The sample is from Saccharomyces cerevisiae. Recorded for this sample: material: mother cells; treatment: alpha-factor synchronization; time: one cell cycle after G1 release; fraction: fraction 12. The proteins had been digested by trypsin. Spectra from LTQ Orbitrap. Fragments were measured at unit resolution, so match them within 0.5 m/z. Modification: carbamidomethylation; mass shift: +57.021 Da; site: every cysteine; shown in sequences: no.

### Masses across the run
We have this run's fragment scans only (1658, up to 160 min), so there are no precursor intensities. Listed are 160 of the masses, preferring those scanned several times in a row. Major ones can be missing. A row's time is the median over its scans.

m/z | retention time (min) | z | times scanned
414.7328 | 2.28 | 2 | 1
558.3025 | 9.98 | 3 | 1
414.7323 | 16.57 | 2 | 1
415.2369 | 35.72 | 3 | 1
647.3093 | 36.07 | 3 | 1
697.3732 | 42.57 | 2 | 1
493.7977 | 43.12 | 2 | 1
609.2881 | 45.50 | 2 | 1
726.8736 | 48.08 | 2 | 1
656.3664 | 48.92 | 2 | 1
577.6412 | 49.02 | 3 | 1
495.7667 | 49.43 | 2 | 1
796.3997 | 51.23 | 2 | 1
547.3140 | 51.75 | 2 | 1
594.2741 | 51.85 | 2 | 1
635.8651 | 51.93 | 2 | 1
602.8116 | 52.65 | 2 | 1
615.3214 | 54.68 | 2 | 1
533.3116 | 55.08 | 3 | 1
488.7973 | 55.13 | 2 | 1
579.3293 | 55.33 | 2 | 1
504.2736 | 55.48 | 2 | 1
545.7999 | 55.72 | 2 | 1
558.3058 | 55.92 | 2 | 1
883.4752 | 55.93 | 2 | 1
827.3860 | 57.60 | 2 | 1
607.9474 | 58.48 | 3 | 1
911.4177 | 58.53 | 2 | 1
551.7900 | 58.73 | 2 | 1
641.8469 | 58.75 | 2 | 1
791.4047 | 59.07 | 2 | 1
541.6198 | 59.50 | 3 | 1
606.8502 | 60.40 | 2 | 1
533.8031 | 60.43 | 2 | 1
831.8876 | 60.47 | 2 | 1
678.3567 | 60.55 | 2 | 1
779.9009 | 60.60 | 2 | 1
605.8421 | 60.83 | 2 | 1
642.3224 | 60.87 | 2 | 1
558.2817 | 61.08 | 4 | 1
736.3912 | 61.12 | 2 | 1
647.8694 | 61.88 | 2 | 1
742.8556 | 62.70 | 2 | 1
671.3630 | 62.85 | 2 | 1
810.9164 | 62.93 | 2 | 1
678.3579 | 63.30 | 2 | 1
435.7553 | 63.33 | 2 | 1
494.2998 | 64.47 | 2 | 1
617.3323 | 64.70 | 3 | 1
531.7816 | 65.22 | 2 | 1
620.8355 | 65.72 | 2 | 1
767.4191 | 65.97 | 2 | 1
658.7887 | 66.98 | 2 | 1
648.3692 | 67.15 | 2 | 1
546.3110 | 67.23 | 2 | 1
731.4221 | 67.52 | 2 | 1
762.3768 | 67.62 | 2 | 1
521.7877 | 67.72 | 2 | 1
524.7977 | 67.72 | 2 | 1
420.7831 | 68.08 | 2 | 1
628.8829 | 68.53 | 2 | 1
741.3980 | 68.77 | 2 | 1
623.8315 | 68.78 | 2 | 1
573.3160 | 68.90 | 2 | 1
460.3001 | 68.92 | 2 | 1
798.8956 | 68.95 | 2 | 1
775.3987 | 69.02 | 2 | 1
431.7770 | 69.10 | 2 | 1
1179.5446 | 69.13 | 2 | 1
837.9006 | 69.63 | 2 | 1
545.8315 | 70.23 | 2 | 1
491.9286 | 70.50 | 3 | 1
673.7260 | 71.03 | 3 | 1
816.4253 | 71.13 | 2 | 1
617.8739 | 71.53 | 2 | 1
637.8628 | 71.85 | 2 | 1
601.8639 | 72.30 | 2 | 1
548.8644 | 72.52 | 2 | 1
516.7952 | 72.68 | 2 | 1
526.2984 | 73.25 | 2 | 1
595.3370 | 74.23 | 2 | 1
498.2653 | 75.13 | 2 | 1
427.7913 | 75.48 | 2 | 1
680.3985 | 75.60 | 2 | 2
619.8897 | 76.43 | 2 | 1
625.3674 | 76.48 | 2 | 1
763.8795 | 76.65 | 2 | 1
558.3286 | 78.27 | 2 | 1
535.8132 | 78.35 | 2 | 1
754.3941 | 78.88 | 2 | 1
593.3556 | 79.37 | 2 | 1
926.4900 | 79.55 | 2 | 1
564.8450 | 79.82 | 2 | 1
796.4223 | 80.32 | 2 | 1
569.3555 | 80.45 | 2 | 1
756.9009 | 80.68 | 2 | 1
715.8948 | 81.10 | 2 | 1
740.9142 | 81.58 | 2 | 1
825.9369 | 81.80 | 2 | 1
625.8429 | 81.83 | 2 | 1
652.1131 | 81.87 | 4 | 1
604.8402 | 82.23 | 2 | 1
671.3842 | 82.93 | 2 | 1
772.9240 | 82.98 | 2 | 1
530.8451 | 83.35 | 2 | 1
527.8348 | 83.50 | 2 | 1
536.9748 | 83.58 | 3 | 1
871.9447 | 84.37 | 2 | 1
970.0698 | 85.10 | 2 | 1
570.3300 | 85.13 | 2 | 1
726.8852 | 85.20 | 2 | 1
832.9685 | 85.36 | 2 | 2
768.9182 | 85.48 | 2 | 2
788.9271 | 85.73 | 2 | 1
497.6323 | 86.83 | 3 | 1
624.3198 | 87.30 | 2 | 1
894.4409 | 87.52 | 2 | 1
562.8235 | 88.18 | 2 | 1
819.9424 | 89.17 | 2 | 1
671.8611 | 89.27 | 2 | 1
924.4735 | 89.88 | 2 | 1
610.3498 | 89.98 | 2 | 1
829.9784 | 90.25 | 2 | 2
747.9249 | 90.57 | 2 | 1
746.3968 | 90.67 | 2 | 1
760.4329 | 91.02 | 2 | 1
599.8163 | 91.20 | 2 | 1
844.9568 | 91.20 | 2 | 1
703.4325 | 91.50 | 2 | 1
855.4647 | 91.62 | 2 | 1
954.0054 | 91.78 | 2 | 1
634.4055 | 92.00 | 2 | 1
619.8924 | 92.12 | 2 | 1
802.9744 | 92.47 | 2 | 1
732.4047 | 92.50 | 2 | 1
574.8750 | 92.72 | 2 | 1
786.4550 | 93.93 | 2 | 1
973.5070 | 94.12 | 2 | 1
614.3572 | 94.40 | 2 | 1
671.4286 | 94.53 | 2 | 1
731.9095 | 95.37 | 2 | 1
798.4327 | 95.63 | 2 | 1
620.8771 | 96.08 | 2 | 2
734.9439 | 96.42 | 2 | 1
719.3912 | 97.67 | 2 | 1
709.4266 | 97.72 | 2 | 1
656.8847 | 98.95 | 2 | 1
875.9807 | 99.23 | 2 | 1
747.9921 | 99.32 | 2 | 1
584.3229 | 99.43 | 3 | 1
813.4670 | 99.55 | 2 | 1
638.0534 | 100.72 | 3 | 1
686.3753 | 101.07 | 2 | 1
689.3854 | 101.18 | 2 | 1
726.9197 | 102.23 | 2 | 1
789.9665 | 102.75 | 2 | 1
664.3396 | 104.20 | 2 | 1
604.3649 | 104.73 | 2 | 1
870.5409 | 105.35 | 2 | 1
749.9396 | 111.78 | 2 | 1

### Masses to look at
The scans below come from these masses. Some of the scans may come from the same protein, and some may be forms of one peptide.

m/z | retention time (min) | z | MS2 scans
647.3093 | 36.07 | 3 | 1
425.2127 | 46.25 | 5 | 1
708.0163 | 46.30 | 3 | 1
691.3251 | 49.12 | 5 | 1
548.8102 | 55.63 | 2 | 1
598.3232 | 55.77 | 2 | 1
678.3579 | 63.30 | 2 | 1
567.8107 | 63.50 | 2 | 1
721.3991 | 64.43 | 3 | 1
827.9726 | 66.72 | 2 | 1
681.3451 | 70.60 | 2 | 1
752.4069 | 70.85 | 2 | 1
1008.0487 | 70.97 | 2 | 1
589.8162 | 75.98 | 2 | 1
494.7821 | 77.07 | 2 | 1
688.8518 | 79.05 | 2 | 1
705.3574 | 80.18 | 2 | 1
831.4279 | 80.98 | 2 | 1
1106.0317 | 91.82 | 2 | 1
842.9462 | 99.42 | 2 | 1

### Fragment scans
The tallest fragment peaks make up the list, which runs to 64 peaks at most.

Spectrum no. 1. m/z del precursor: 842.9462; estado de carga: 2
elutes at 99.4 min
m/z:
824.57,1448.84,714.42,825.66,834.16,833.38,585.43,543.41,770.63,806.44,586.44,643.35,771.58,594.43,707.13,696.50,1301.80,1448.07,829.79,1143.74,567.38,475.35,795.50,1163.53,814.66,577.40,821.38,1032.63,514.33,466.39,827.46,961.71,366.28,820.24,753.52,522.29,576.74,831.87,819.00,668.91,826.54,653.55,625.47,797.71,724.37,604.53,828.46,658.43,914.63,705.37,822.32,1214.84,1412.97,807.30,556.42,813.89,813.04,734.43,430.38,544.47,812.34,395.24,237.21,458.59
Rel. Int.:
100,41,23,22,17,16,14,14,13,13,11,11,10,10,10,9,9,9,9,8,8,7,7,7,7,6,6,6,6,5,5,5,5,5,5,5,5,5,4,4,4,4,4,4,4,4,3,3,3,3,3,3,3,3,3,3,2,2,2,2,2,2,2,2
Candidates:
  HVFSATQLAAMFIDK(+6.02): 0.65
Source protein: Heat shock protein homolog SSE1 (SSE1, P32589), if the peptide is right
Assignments:
237.21	b2
366.28	b3-H2O
514.33	a5
625.47	b6-H2O
643.35	b6
753.52	b7-H2O
834.16	prec-H2O++
914.63	y8
1143.74	y10
1214.84	y11
1301.80	y12
1448.84	y13

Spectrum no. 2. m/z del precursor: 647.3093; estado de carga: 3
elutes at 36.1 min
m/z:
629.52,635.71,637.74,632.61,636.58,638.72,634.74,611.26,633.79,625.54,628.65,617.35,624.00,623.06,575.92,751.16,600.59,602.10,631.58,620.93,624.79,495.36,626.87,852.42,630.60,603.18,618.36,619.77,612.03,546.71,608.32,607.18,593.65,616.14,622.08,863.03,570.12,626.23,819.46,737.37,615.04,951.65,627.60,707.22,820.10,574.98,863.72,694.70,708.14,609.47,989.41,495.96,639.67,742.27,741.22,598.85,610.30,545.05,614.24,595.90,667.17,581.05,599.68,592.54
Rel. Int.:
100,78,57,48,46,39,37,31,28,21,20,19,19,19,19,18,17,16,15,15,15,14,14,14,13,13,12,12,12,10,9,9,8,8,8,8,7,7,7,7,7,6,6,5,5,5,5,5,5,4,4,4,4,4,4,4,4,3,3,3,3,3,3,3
Candidates:
  NTSHSITPIHDESTSASR: 0.90
Source protein: Protein SIP5 (SIP5, P40210)
Assignments:
495.36	y9++
546.71	y15+++
575.92	y16+++
600.59	y11++
608.32	y6
609.47	y6 isotope
737.37	y7
741.22	b7
751.16	y14++
819.46	y15++
852.42	y8
863.03	y16++
989.41	y9

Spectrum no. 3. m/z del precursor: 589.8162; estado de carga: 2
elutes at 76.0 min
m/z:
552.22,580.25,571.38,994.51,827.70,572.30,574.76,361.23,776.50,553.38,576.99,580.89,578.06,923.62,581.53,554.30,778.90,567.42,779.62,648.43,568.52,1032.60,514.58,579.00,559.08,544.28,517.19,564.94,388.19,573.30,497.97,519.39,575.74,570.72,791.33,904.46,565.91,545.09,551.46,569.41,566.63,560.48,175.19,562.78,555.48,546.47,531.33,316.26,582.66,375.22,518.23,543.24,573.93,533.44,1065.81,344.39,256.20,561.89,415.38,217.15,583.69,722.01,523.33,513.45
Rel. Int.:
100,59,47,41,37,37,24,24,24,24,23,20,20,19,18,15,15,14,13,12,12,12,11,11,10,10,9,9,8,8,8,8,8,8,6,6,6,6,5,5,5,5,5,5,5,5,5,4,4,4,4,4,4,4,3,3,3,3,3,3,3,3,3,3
Candidates:
  IAAFQEMLQK: 0.99
Source protein: Altered inheritance of mitochondria protein 21 (AIM21, P40563)
Assignments:
256.20	b3
375.22	a4
388.19	y3
497.97	y8++
513.45	b5-H2O
519.39	y4
531.33	b5
533.44	y9++
580.89	prec-H2O++
648.43	y5
776.50	y6
791.33	b7
904.46	b8
923.62	y7
994.51	y8
1032.60	b9

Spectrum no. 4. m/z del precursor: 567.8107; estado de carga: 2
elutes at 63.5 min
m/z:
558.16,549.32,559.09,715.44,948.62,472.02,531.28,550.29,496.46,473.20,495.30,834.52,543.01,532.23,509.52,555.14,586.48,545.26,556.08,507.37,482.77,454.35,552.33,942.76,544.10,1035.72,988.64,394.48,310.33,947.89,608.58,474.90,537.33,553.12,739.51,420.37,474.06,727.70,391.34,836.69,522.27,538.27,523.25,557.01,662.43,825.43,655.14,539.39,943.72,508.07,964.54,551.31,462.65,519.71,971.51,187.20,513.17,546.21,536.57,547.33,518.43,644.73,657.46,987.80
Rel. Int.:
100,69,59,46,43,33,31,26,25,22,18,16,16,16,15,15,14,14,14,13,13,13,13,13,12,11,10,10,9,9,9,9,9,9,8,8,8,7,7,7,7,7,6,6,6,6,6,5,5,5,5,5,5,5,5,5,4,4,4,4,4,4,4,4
Candidates:
  VSNLEIYYK(+6.02): 0.90
Source protein: Clathrin heavy chain (CHC1, P22137)
Assignments:
187.20	b2
474.90	y7++
518.43	y8++
834.52	y6
948.62	y7
964.54	b8-H2O
1035.72	y8

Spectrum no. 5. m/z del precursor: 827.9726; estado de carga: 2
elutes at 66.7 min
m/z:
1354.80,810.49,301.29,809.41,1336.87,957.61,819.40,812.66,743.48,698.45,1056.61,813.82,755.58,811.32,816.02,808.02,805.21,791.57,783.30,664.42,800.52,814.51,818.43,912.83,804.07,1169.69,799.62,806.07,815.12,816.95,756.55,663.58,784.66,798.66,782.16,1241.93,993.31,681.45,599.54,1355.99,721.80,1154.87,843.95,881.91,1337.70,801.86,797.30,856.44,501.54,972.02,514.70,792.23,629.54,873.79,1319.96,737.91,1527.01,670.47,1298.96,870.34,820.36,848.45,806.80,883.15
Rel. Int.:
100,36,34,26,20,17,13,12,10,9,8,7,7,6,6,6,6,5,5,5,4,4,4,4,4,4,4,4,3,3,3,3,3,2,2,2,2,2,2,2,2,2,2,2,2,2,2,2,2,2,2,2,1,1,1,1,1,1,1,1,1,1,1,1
Candidates:
  KVEELVTLNQSIPGK: 0.99
Source protein: Myo-inositol transporter 1 (ITR1, P30605)
Assignments:
301.29	y3
599.54	b5
681.45	b6-NH3
698.45	b6
743.48	y7
799.62	b7
957.61	y9
1056.61	y10
1169.69	y11
1241.93	b11
1336.87	b12-H2O
1354.80	b12
1355.99	b12 isotope

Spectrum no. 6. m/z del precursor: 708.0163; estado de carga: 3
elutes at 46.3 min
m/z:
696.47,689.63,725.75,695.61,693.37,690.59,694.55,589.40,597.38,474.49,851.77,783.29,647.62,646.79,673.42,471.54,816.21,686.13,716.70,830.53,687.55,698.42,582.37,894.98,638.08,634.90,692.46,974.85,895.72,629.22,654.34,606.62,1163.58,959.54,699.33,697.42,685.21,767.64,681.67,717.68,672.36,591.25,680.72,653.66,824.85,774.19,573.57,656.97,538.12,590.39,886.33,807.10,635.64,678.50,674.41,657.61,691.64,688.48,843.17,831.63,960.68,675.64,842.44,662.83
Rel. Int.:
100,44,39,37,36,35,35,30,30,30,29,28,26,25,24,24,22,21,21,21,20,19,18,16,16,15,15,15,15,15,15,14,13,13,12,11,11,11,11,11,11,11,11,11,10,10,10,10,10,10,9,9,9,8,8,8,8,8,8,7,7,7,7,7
Candidates:
  YGLSHDHTHDEIKDTVVR: 0.99
Source protein: Zinc-regulated transporter 1 (ZRT1, P32804)
Assignments:
474.49	y4
538.12	y9++
582.37	b10++
589.40	y5
590.39	y5 isotope
597.38	y15+++ or y10-H2O++
606.62	y10++
646.79	b11++
656.97	y11++
673.42	b6
674.41	b6 isotope
725.75	y12++
767.64	b13++
783.29	y13++
830.53	y7
831.63	y7 isotope
842.44	y14-H2O++
851.77	y14++
894.98	y15++
959.54	y8
960.68	y8 isotope
974.85	b17++
1163.58	b10

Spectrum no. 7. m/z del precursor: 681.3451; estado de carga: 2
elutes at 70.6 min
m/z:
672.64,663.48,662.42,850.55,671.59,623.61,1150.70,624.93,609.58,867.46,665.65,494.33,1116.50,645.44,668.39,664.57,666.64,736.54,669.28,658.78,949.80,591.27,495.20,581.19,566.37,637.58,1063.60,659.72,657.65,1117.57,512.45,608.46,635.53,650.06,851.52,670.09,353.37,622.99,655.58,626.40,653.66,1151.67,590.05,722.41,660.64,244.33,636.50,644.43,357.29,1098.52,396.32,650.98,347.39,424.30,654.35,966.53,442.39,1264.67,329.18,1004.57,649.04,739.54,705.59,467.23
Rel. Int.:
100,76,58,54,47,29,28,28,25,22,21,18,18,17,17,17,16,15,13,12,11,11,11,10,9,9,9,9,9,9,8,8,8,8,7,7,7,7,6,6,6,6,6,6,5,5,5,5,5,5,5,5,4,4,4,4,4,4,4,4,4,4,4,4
Candidates:
  PNSNVNIEFATR: 0.99
Source protein: Non-selective voltage-gated ion channel 1 (POR1, P04840)
Assignments:
347.39	y3
396.32	b4-NH3
494.33	b5-H2O or y4
512.45	b5
608.46	b6-H2O
623.61	y5
626.40	b6
672.64	prec-H2O++
722.41	b7-NH3
736.54	y6
739.54	b7
850.55	y7
949.80	y8
1063.60	y9
1150.70	y10
1151.67	y10 isotope
1264.67	y11

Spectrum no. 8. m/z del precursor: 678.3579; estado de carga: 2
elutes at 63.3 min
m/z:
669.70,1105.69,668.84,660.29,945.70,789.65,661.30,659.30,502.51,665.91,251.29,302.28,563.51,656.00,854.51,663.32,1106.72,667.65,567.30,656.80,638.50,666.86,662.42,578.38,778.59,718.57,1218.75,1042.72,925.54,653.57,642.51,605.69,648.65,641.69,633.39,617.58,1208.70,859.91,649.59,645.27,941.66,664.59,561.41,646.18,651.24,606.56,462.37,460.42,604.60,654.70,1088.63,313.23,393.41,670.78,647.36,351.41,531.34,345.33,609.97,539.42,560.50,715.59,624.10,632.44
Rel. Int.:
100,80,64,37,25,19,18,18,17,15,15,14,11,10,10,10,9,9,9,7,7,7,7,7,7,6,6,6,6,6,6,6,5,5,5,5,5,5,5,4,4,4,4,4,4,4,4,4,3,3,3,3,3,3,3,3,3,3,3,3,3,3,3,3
Candidates:
  HLCGVATDLTLR: 0.99
Source protein: tRNA:m(4)X modification enzyme TRM13 (TRM13, Q12383)
Assignments:
251.29	b2
393.41	b3-H2O
502.51	y4
539.42	a5
567.30	b5
609.97	y11++
617.58	y5
638.50	b6
669.70	prec-H2O++
718.57	y6
789.65	y7
854.51	b8
945.70	y9
1088.63	y10-NH3
1105.69	y10
1106.72	y10 isotope
1218.75	y11

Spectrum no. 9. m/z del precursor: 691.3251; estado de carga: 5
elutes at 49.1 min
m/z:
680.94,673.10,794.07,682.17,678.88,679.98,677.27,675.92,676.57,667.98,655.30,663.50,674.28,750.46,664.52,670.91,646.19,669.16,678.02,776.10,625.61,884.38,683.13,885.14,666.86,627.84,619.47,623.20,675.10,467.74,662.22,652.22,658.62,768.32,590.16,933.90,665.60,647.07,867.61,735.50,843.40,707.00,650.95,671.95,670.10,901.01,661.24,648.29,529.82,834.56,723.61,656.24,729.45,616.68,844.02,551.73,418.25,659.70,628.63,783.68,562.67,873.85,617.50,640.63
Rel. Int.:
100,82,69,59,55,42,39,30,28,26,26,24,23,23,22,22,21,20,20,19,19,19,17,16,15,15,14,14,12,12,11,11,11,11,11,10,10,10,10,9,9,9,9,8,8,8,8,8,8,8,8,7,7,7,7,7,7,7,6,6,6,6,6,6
Candidates:
  KHPSNASIVDTVDSNSDVSSSAQNNNQTPSSHK: 0.99
Source protein: MAP-homologous protein 1 (MHP1, P43638)
Assignments:
418.25	b8++
467.74	b9++
625.61	b12++
680.94	b20+++
794.07	y15++
843.40	y16++
884.38	b17++
901.01	y17++
933.90	b18++

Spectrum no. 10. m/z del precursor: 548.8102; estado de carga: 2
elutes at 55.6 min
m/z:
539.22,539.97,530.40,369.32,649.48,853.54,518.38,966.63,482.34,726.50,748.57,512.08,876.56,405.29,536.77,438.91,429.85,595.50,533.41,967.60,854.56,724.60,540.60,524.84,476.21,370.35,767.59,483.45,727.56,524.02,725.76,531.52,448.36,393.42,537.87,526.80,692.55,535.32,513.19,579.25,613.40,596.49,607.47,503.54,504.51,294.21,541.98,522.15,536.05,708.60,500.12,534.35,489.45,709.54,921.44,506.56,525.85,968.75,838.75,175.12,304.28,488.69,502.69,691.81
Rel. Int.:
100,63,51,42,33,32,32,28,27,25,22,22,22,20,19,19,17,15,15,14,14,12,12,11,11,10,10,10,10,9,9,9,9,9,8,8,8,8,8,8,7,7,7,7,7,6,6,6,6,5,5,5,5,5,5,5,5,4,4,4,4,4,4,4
Candidates:
  ELQLGGLNPR: 0.95
Source protein: Protein CFT1 (CFT1, Q06632)
Assignments:
175.12	y1
369.32	y3-NH3
370.35	y3-NH3 isotope
482.34	y4-NH3
483.45	y4-NH3 isotope
613.40	y6
726.50	y7
727.56	y7 isotope

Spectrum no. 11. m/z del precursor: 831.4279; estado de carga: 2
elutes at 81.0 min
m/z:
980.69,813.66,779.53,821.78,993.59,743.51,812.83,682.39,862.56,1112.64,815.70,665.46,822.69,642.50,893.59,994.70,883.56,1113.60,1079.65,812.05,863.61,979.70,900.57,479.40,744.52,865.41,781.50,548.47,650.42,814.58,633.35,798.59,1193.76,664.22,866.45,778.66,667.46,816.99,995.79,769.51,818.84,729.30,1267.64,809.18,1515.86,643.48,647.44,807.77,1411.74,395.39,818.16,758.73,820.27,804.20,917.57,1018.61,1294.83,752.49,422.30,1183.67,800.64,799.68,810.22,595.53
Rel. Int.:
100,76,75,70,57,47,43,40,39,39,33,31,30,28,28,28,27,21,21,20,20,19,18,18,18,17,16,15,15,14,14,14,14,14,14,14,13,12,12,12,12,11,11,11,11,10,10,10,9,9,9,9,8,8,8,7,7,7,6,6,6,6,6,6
Candidates:
  GFYTNVSNPSSILEK(+6.02): 0.99
Source protein: Protein DOP1 (DOP1, Q03921)
Assignments:
395.39	y3
595.53	y5
665.46	b6-NH3 or y6-NH3
682.39	b6 or y6
752.49	b7-NH3
769.51	b7
779.53	y7
865.41	b8-H2O
883.56	b8
893.59	y8
980.69	y9
1079.65	y10
1193.76	y11
1267.64	b12
1294.83	y12

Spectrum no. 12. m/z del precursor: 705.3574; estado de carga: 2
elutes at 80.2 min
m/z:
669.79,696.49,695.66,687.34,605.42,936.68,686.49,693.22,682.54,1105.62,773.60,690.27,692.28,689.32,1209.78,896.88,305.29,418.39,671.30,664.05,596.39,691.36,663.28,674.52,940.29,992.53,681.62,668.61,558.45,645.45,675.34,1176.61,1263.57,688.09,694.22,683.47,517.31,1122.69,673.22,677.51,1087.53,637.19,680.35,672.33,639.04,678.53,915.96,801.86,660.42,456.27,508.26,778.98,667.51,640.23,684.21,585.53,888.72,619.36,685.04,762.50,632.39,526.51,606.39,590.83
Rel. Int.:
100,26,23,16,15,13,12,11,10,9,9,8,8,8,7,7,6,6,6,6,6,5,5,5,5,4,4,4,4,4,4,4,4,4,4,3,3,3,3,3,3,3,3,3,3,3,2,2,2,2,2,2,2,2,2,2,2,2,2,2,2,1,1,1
Candidates:
  AESWYQQVIASK: 0.99
Source protein: Cell division cycle protein CDT1 (TAH11, P47112)
Assignments:
305.29	y3
418.39	y4
456.27	b4-H2O
517.31	y5
605.42	y10++
619.36	b5-H2O
645.45	y6
669.79	y11++
696.49	prec-H2O++
773.60	y7
936.68	y8
992.53	b8
1105.62	b9
1122.69	y9
1176.61	b10
1209.78	y10
1263.57	b11

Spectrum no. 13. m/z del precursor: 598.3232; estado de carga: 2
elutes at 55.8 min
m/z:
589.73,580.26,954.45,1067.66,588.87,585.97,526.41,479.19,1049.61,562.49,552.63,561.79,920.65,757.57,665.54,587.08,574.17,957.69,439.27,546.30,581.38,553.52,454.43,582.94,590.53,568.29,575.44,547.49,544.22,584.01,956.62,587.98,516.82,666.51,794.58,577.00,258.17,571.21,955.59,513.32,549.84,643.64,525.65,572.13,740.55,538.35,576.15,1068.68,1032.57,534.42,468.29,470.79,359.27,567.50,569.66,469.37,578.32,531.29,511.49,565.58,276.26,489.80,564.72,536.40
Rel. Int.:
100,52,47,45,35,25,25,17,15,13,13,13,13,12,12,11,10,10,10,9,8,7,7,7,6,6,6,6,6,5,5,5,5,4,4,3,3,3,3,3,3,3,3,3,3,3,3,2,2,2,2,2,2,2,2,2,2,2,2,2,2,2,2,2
Candidates:
  KICELLYEK: 0.99
Source protein: Ribokinase (RBK1, P25332)
Assignments:
258.17	y2-H2O
276.26	y2
439.27	y3
513.32	b4-H2O
531.29	b4
589.73	prec-H2O++
665.54	y5
666.51	y5 isotope
740.55	b6-NH3
757.57	b6
794.58	y6
920.65	b7
954.45	y7
955.59	y7 isotope
1032.57	b8-NH3
1049.61	b8
1067.66	y8
1068.68	y8 isotope

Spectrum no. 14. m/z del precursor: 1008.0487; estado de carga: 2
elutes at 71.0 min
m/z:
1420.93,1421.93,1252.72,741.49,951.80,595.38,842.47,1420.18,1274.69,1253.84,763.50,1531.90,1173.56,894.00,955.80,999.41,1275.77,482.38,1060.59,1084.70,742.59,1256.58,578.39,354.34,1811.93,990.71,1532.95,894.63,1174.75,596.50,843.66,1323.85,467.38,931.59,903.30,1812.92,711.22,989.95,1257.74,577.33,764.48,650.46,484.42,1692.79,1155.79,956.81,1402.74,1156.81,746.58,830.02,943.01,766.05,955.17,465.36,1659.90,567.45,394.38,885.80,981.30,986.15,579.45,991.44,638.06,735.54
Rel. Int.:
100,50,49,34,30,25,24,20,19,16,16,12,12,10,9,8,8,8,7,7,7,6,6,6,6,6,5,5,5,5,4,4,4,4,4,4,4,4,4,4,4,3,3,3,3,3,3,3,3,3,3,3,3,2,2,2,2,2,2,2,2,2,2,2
Candidates: no reliable match

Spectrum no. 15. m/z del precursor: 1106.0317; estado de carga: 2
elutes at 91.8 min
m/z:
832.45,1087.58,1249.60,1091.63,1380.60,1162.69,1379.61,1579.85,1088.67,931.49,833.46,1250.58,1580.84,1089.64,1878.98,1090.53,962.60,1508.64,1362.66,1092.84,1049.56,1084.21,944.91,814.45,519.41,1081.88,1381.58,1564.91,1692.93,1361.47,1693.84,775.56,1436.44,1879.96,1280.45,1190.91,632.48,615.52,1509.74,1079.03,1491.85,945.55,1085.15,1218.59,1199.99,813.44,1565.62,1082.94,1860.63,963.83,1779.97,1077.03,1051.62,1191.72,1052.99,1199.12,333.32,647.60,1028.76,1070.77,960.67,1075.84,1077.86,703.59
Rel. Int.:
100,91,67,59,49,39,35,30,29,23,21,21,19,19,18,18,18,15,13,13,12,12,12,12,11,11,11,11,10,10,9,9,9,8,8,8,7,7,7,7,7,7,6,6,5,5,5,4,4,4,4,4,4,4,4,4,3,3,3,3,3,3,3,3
Candidates:
  GSFINIAQMSACVGQQSVEGK: 0.99
Source protein: DNA-directed RNA polymerase II subunit RPB1 (RPO21, P04050)
Assignments:
333.32	y3
519.41	y5 or b5
615.52	b6-NH3
632.48	b6
647.60	y6
703.59	b7
775.56	y7
813.44	b8-H2O
814.45	b8-NH3 or y8-H2O
832.45	y8
833.46	y8 isotope
931.49	y9
945.55	b9-NH3
960.67	y18++
962.60	b9
1049.56	b10
1091.63	y10
1162.69	y11
1249.60	y12
1250.58	y12 isotope
1280.45	b12
1362.66	b13-NH3 or y13-H2O
1379.61	b13
1380.60	y13
1381.58	y13 isotope
1491.85	y14-NH3
1508.64	y14
1509.74	y14 isotope
1564.91	b15
1579.85	y15
1580.84	y15 isotope
1692.93	y16 or b16
1779.97	b17
1878.98	b18
1879.96	b18 isotope

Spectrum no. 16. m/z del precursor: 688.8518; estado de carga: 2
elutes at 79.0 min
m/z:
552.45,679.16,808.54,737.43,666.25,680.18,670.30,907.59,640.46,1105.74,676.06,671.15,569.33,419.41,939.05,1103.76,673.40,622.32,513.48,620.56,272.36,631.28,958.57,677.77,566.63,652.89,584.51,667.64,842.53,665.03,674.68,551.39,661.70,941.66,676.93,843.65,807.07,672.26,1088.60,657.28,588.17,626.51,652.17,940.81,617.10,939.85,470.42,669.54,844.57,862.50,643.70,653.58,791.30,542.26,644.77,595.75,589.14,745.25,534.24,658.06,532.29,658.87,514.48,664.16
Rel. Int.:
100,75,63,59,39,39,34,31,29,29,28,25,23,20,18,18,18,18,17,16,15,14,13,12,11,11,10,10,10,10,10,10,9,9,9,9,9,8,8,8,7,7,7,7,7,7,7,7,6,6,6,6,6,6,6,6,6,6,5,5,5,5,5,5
Candidates:
  GSEPVVAGNFFPR: 0.99
Source protein: Damage response protein 1 (DAP1, Q12091)
Assignments:
272.36	y2
419.41	y3
470.42	b5
551.39	b6-H2O
552.45	y10++
566.63	y4
569.33	b6
617.10	y11++
622.32	b7-H2O
640.46	b7
669.54	a8
737.43	y6
808.54	y7
907.59	y8
941.66	b10-NH3
958.57	b10
1088.60	b11-NH3
1103.76	y10
1105.74	b11

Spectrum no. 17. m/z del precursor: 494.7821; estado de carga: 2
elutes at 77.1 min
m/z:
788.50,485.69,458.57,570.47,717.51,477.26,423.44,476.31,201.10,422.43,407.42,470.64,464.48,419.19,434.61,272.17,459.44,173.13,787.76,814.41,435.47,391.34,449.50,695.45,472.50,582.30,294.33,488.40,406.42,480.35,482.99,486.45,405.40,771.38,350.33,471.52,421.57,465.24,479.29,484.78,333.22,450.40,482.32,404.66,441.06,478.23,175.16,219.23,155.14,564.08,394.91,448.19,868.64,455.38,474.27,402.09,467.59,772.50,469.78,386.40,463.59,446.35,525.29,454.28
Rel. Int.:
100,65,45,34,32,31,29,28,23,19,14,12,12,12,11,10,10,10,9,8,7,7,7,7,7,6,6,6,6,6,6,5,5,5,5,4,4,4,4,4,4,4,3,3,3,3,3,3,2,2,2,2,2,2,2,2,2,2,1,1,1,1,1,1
Candidates:
  AEAFYILR(+6.02): 0.99
Source protein: Actin-related protein 2/3 complex subunit 4 (ARC19, P33204)
Assignments:
173.13	a2
201.10	b2
272.17	b3
294.33	y2
391.34	a4
407.42	y3
419.19	b4
485.69	prec-H2O++
570.47	y4
582.30	b5
695.45	b6
717.51	y5
788.50	y6

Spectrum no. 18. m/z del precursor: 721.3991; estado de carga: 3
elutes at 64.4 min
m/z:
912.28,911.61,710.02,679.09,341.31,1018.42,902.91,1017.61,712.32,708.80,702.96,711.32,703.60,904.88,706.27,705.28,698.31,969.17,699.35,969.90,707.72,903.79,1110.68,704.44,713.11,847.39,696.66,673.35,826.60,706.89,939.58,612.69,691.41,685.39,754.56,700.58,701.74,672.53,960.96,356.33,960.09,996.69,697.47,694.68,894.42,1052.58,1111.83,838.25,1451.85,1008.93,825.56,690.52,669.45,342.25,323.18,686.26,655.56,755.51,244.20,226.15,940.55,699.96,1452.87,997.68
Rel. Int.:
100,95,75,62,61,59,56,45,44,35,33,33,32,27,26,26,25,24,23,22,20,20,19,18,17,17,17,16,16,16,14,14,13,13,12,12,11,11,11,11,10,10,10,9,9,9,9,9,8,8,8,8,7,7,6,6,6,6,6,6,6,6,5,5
Candidates:
  KPETAQVANINGIDKLEPPK: 0.99
Source protein: Tricalbin-1 (TCB1, Q12466)
Assignments:
244.20	y2
323.18	y3-H2O
341.31	y3
356.33	y6++
612.69	y11++ or b12++
655.56	b6
679.09	y19+++
705.28	y13++
711.32	y6
754.56	y14++ or b7
825.56	b8
826.60	y7
838.25	b16-H2O++
847.39	b16++
904.88	y17++
911.61	b17++
939.58	y8 or b9
960.09	b18++ or y18-H2O++
969.17	y18++
996.69	y9
997.68	y9 isotope
1017.61	y19++
1052.58	b10
1110.68	y10
1111.83	y10 isotope
1451.85	b14
1452.87	b14 isotope

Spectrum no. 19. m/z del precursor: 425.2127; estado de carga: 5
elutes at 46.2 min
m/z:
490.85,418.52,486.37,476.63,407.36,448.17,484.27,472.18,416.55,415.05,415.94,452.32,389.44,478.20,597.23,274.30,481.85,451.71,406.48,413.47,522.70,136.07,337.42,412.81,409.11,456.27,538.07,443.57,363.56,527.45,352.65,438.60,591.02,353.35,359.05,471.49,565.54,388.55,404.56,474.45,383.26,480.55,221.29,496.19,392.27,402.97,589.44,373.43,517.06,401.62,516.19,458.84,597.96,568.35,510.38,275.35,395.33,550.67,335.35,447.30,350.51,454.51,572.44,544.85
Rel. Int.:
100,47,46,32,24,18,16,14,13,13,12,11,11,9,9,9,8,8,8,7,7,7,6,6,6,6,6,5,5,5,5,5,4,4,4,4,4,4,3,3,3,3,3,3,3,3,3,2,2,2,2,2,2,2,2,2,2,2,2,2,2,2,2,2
Candidates:
  YGLSHDHTHDEIKDTVVR: 0.99
Source protein: Zinc-regulated transporter 1 (ZRT1, P32804)
Assignments:
274.30	y2
474.45	y4
484.27	y12+++
589.44	y5
597.23	y15+++ or y10-H2O++

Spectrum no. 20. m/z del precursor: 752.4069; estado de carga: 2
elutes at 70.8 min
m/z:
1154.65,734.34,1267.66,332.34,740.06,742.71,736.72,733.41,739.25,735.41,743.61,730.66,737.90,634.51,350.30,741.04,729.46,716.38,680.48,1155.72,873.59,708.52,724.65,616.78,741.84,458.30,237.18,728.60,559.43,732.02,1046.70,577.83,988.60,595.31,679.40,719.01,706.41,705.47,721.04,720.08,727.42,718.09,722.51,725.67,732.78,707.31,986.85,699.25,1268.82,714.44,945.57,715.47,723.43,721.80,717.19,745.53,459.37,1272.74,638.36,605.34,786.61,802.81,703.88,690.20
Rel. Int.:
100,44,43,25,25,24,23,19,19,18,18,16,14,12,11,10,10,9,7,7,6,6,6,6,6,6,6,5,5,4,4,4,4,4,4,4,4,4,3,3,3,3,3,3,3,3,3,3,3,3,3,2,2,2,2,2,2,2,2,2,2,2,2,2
Candidates:
  HVIPAIQWTPEGR: 0.99
Source protein: Polyadenylation factor subunit 2 (PFS2, P42841)
Assignments:
237.18	b2
332.34	b3-H2O
350.30	b3
458.30	y4
459.37	y4 isotope
559.43	y5
577.83	y10++
634.51	y11++
727.42	y6-H2O
745.53	y6
873.59	y7
945.57	b8
1046.70	b9
1154.65	y10
1155.72	y10 isotope
1267.66	y11
1268.82	y11 isotope
1272.74	b11

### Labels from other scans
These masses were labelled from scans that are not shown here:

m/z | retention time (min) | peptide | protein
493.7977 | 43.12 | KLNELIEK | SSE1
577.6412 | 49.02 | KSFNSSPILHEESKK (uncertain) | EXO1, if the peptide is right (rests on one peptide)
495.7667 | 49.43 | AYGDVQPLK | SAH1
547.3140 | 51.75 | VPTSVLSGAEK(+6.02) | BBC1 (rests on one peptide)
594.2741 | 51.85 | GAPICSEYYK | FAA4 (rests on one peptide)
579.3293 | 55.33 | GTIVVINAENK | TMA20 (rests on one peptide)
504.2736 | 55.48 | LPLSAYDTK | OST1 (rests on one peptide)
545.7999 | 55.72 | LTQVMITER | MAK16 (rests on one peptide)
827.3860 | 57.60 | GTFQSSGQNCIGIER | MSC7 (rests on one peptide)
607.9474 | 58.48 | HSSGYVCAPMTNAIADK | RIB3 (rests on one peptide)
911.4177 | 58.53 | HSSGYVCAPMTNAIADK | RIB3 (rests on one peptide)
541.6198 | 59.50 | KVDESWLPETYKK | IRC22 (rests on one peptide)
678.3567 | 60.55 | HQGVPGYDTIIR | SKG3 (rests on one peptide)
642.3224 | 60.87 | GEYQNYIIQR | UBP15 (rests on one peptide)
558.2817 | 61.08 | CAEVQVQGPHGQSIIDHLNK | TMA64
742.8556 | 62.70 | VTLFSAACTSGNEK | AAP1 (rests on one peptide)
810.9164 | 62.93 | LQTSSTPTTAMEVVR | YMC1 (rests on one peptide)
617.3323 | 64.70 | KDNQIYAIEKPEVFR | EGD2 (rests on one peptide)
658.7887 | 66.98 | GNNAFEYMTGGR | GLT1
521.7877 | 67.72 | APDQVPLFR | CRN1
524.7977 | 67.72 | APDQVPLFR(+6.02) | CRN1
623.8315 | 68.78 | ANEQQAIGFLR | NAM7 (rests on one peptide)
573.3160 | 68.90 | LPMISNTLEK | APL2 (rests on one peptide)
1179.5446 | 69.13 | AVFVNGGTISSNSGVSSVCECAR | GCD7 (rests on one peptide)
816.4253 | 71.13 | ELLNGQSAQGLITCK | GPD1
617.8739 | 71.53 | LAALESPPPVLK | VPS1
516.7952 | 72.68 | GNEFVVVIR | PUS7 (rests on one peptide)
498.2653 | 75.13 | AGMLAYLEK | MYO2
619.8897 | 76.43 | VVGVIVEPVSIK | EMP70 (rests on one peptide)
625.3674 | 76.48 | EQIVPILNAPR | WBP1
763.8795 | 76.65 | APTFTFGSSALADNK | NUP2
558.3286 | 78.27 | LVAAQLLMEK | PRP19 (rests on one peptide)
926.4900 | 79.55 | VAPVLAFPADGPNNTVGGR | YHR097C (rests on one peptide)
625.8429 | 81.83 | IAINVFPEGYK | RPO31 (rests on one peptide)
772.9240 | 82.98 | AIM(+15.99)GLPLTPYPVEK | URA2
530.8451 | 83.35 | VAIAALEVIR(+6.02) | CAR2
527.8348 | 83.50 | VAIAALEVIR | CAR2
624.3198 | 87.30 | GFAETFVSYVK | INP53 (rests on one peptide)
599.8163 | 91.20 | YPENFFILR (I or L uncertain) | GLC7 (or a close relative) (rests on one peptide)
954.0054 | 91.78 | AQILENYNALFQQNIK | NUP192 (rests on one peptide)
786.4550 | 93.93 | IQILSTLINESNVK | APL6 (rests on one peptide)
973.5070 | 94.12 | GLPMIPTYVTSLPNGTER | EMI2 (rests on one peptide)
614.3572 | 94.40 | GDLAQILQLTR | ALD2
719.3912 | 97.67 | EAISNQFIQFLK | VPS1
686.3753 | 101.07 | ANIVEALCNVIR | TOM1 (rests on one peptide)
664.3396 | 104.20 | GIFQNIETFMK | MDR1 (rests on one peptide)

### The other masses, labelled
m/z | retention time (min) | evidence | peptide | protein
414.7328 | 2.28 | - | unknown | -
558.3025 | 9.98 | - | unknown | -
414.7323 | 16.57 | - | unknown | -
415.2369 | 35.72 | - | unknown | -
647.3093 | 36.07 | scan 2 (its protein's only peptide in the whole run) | NTSHSITPIHDESTSASR | SIP5 (rests on one peptide)
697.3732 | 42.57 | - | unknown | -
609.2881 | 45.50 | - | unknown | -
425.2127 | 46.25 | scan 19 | YGLSHDHTHDEIKDTVVR | ZRT1
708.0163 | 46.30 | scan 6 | YGLSHDHTHDEIKDTVVR | ZRT1
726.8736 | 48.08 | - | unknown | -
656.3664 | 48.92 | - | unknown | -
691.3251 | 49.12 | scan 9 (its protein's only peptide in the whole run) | KHPSNASIVDTVDSNSDVSSSAQNNNQTPSSHK | MHP1 (rests on one peptide)
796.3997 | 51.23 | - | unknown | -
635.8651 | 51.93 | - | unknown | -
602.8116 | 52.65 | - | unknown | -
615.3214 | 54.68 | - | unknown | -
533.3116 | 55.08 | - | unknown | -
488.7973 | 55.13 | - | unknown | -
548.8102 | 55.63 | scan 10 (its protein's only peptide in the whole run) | ELQLGGLNPR | CFT1 (rests on one peptide)
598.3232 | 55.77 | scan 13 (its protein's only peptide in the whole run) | KICELLYEK | RBK1 (rests on one peptide)
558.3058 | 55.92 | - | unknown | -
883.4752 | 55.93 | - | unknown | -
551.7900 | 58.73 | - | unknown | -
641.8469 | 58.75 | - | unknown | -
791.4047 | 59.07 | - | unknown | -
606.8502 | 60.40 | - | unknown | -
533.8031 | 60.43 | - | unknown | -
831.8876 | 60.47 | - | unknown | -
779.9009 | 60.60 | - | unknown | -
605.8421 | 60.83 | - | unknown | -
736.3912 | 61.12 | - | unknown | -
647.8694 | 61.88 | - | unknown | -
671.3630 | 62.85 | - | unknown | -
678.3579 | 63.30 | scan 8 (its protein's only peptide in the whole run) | HLCGVATDLTLR | TRM13 (rests on one peptide)
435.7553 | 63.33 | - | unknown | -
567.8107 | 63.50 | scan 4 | VSNLEIYYK(+6.02) | CHC1
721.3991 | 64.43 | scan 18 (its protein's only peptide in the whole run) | KPETAQVANINGIDKLEPPK | TCB1 (rests on one peptide)
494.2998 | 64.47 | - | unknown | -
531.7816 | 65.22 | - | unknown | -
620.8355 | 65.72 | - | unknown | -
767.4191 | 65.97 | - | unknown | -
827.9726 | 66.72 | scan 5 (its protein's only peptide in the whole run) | KVEELVTLNQSIPGK | ITR1 (rests on one peptide)
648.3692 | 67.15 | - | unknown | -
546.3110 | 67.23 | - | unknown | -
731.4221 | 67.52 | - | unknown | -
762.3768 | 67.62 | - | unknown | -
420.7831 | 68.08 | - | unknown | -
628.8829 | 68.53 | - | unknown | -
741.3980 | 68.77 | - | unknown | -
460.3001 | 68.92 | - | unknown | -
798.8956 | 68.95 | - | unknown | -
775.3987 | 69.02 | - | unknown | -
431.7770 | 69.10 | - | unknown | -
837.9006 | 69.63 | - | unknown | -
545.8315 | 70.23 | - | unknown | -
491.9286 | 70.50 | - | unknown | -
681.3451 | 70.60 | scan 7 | PNSNVNIEFATR | POR1
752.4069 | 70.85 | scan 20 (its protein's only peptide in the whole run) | HVIPAIQWTPEGR | PFS2 (rests on one peptide)
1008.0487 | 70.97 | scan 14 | unknown | -
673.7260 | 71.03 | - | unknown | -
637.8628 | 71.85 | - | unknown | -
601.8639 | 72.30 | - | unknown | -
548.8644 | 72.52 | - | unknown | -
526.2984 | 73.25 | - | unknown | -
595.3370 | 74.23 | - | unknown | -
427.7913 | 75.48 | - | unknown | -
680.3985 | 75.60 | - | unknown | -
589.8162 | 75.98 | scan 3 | IAAFQEMLQK | AIM21
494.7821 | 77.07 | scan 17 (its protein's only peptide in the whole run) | AEAFYILR(+6.02) | ARC19 (rests on one peptide)
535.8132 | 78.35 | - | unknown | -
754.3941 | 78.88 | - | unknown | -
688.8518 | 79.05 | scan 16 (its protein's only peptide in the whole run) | GSEPVVAGNFFPR | DAP1 (rests on one peptide)
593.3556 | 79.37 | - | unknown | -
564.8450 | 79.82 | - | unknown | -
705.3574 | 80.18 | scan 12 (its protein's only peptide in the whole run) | AESWYQQVIASK | TAH11 (rests on one peptide)
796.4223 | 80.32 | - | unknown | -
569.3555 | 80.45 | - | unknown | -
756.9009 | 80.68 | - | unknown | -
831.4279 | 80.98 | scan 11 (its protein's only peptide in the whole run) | GFYTNVSNPSSILEK(+6.02) | DOP1 (rests on one peptide)
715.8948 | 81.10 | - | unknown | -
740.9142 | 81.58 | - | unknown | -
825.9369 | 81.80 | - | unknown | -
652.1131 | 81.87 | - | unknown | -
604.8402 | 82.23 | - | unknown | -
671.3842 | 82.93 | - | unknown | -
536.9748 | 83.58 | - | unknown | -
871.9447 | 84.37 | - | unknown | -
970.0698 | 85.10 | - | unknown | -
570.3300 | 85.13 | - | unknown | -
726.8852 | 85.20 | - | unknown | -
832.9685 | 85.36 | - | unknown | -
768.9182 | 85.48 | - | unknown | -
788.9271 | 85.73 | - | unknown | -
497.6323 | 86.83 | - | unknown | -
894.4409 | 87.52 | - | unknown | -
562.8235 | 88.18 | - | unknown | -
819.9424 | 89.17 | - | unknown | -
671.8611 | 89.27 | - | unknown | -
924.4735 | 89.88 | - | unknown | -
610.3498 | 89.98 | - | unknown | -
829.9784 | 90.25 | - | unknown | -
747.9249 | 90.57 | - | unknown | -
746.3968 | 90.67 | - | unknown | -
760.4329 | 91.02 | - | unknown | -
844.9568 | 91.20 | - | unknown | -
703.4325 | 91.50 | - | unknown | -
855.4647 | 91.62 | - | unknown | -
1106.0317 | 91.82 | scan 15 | GSFINIAQMSACVGQQSVEGK | RPO21
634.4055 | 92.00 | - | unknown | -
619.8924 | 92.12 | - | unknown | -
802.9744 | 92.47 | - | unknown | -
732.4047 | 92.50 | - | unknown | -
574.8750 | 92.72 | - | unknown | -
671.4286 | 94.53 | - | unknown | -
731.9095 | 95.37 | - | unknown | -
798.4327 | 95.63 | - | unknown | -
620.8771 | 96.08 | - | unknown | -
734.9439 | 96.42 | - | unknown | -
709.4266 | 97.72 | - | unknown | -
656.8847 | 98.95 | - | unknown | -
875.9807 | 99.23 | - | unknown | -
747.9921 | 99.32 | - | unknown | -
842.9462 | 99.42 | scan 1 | HVFSATQLAAMFIDK(+6.02) (uncertain) | SSE1, if the peptide is right
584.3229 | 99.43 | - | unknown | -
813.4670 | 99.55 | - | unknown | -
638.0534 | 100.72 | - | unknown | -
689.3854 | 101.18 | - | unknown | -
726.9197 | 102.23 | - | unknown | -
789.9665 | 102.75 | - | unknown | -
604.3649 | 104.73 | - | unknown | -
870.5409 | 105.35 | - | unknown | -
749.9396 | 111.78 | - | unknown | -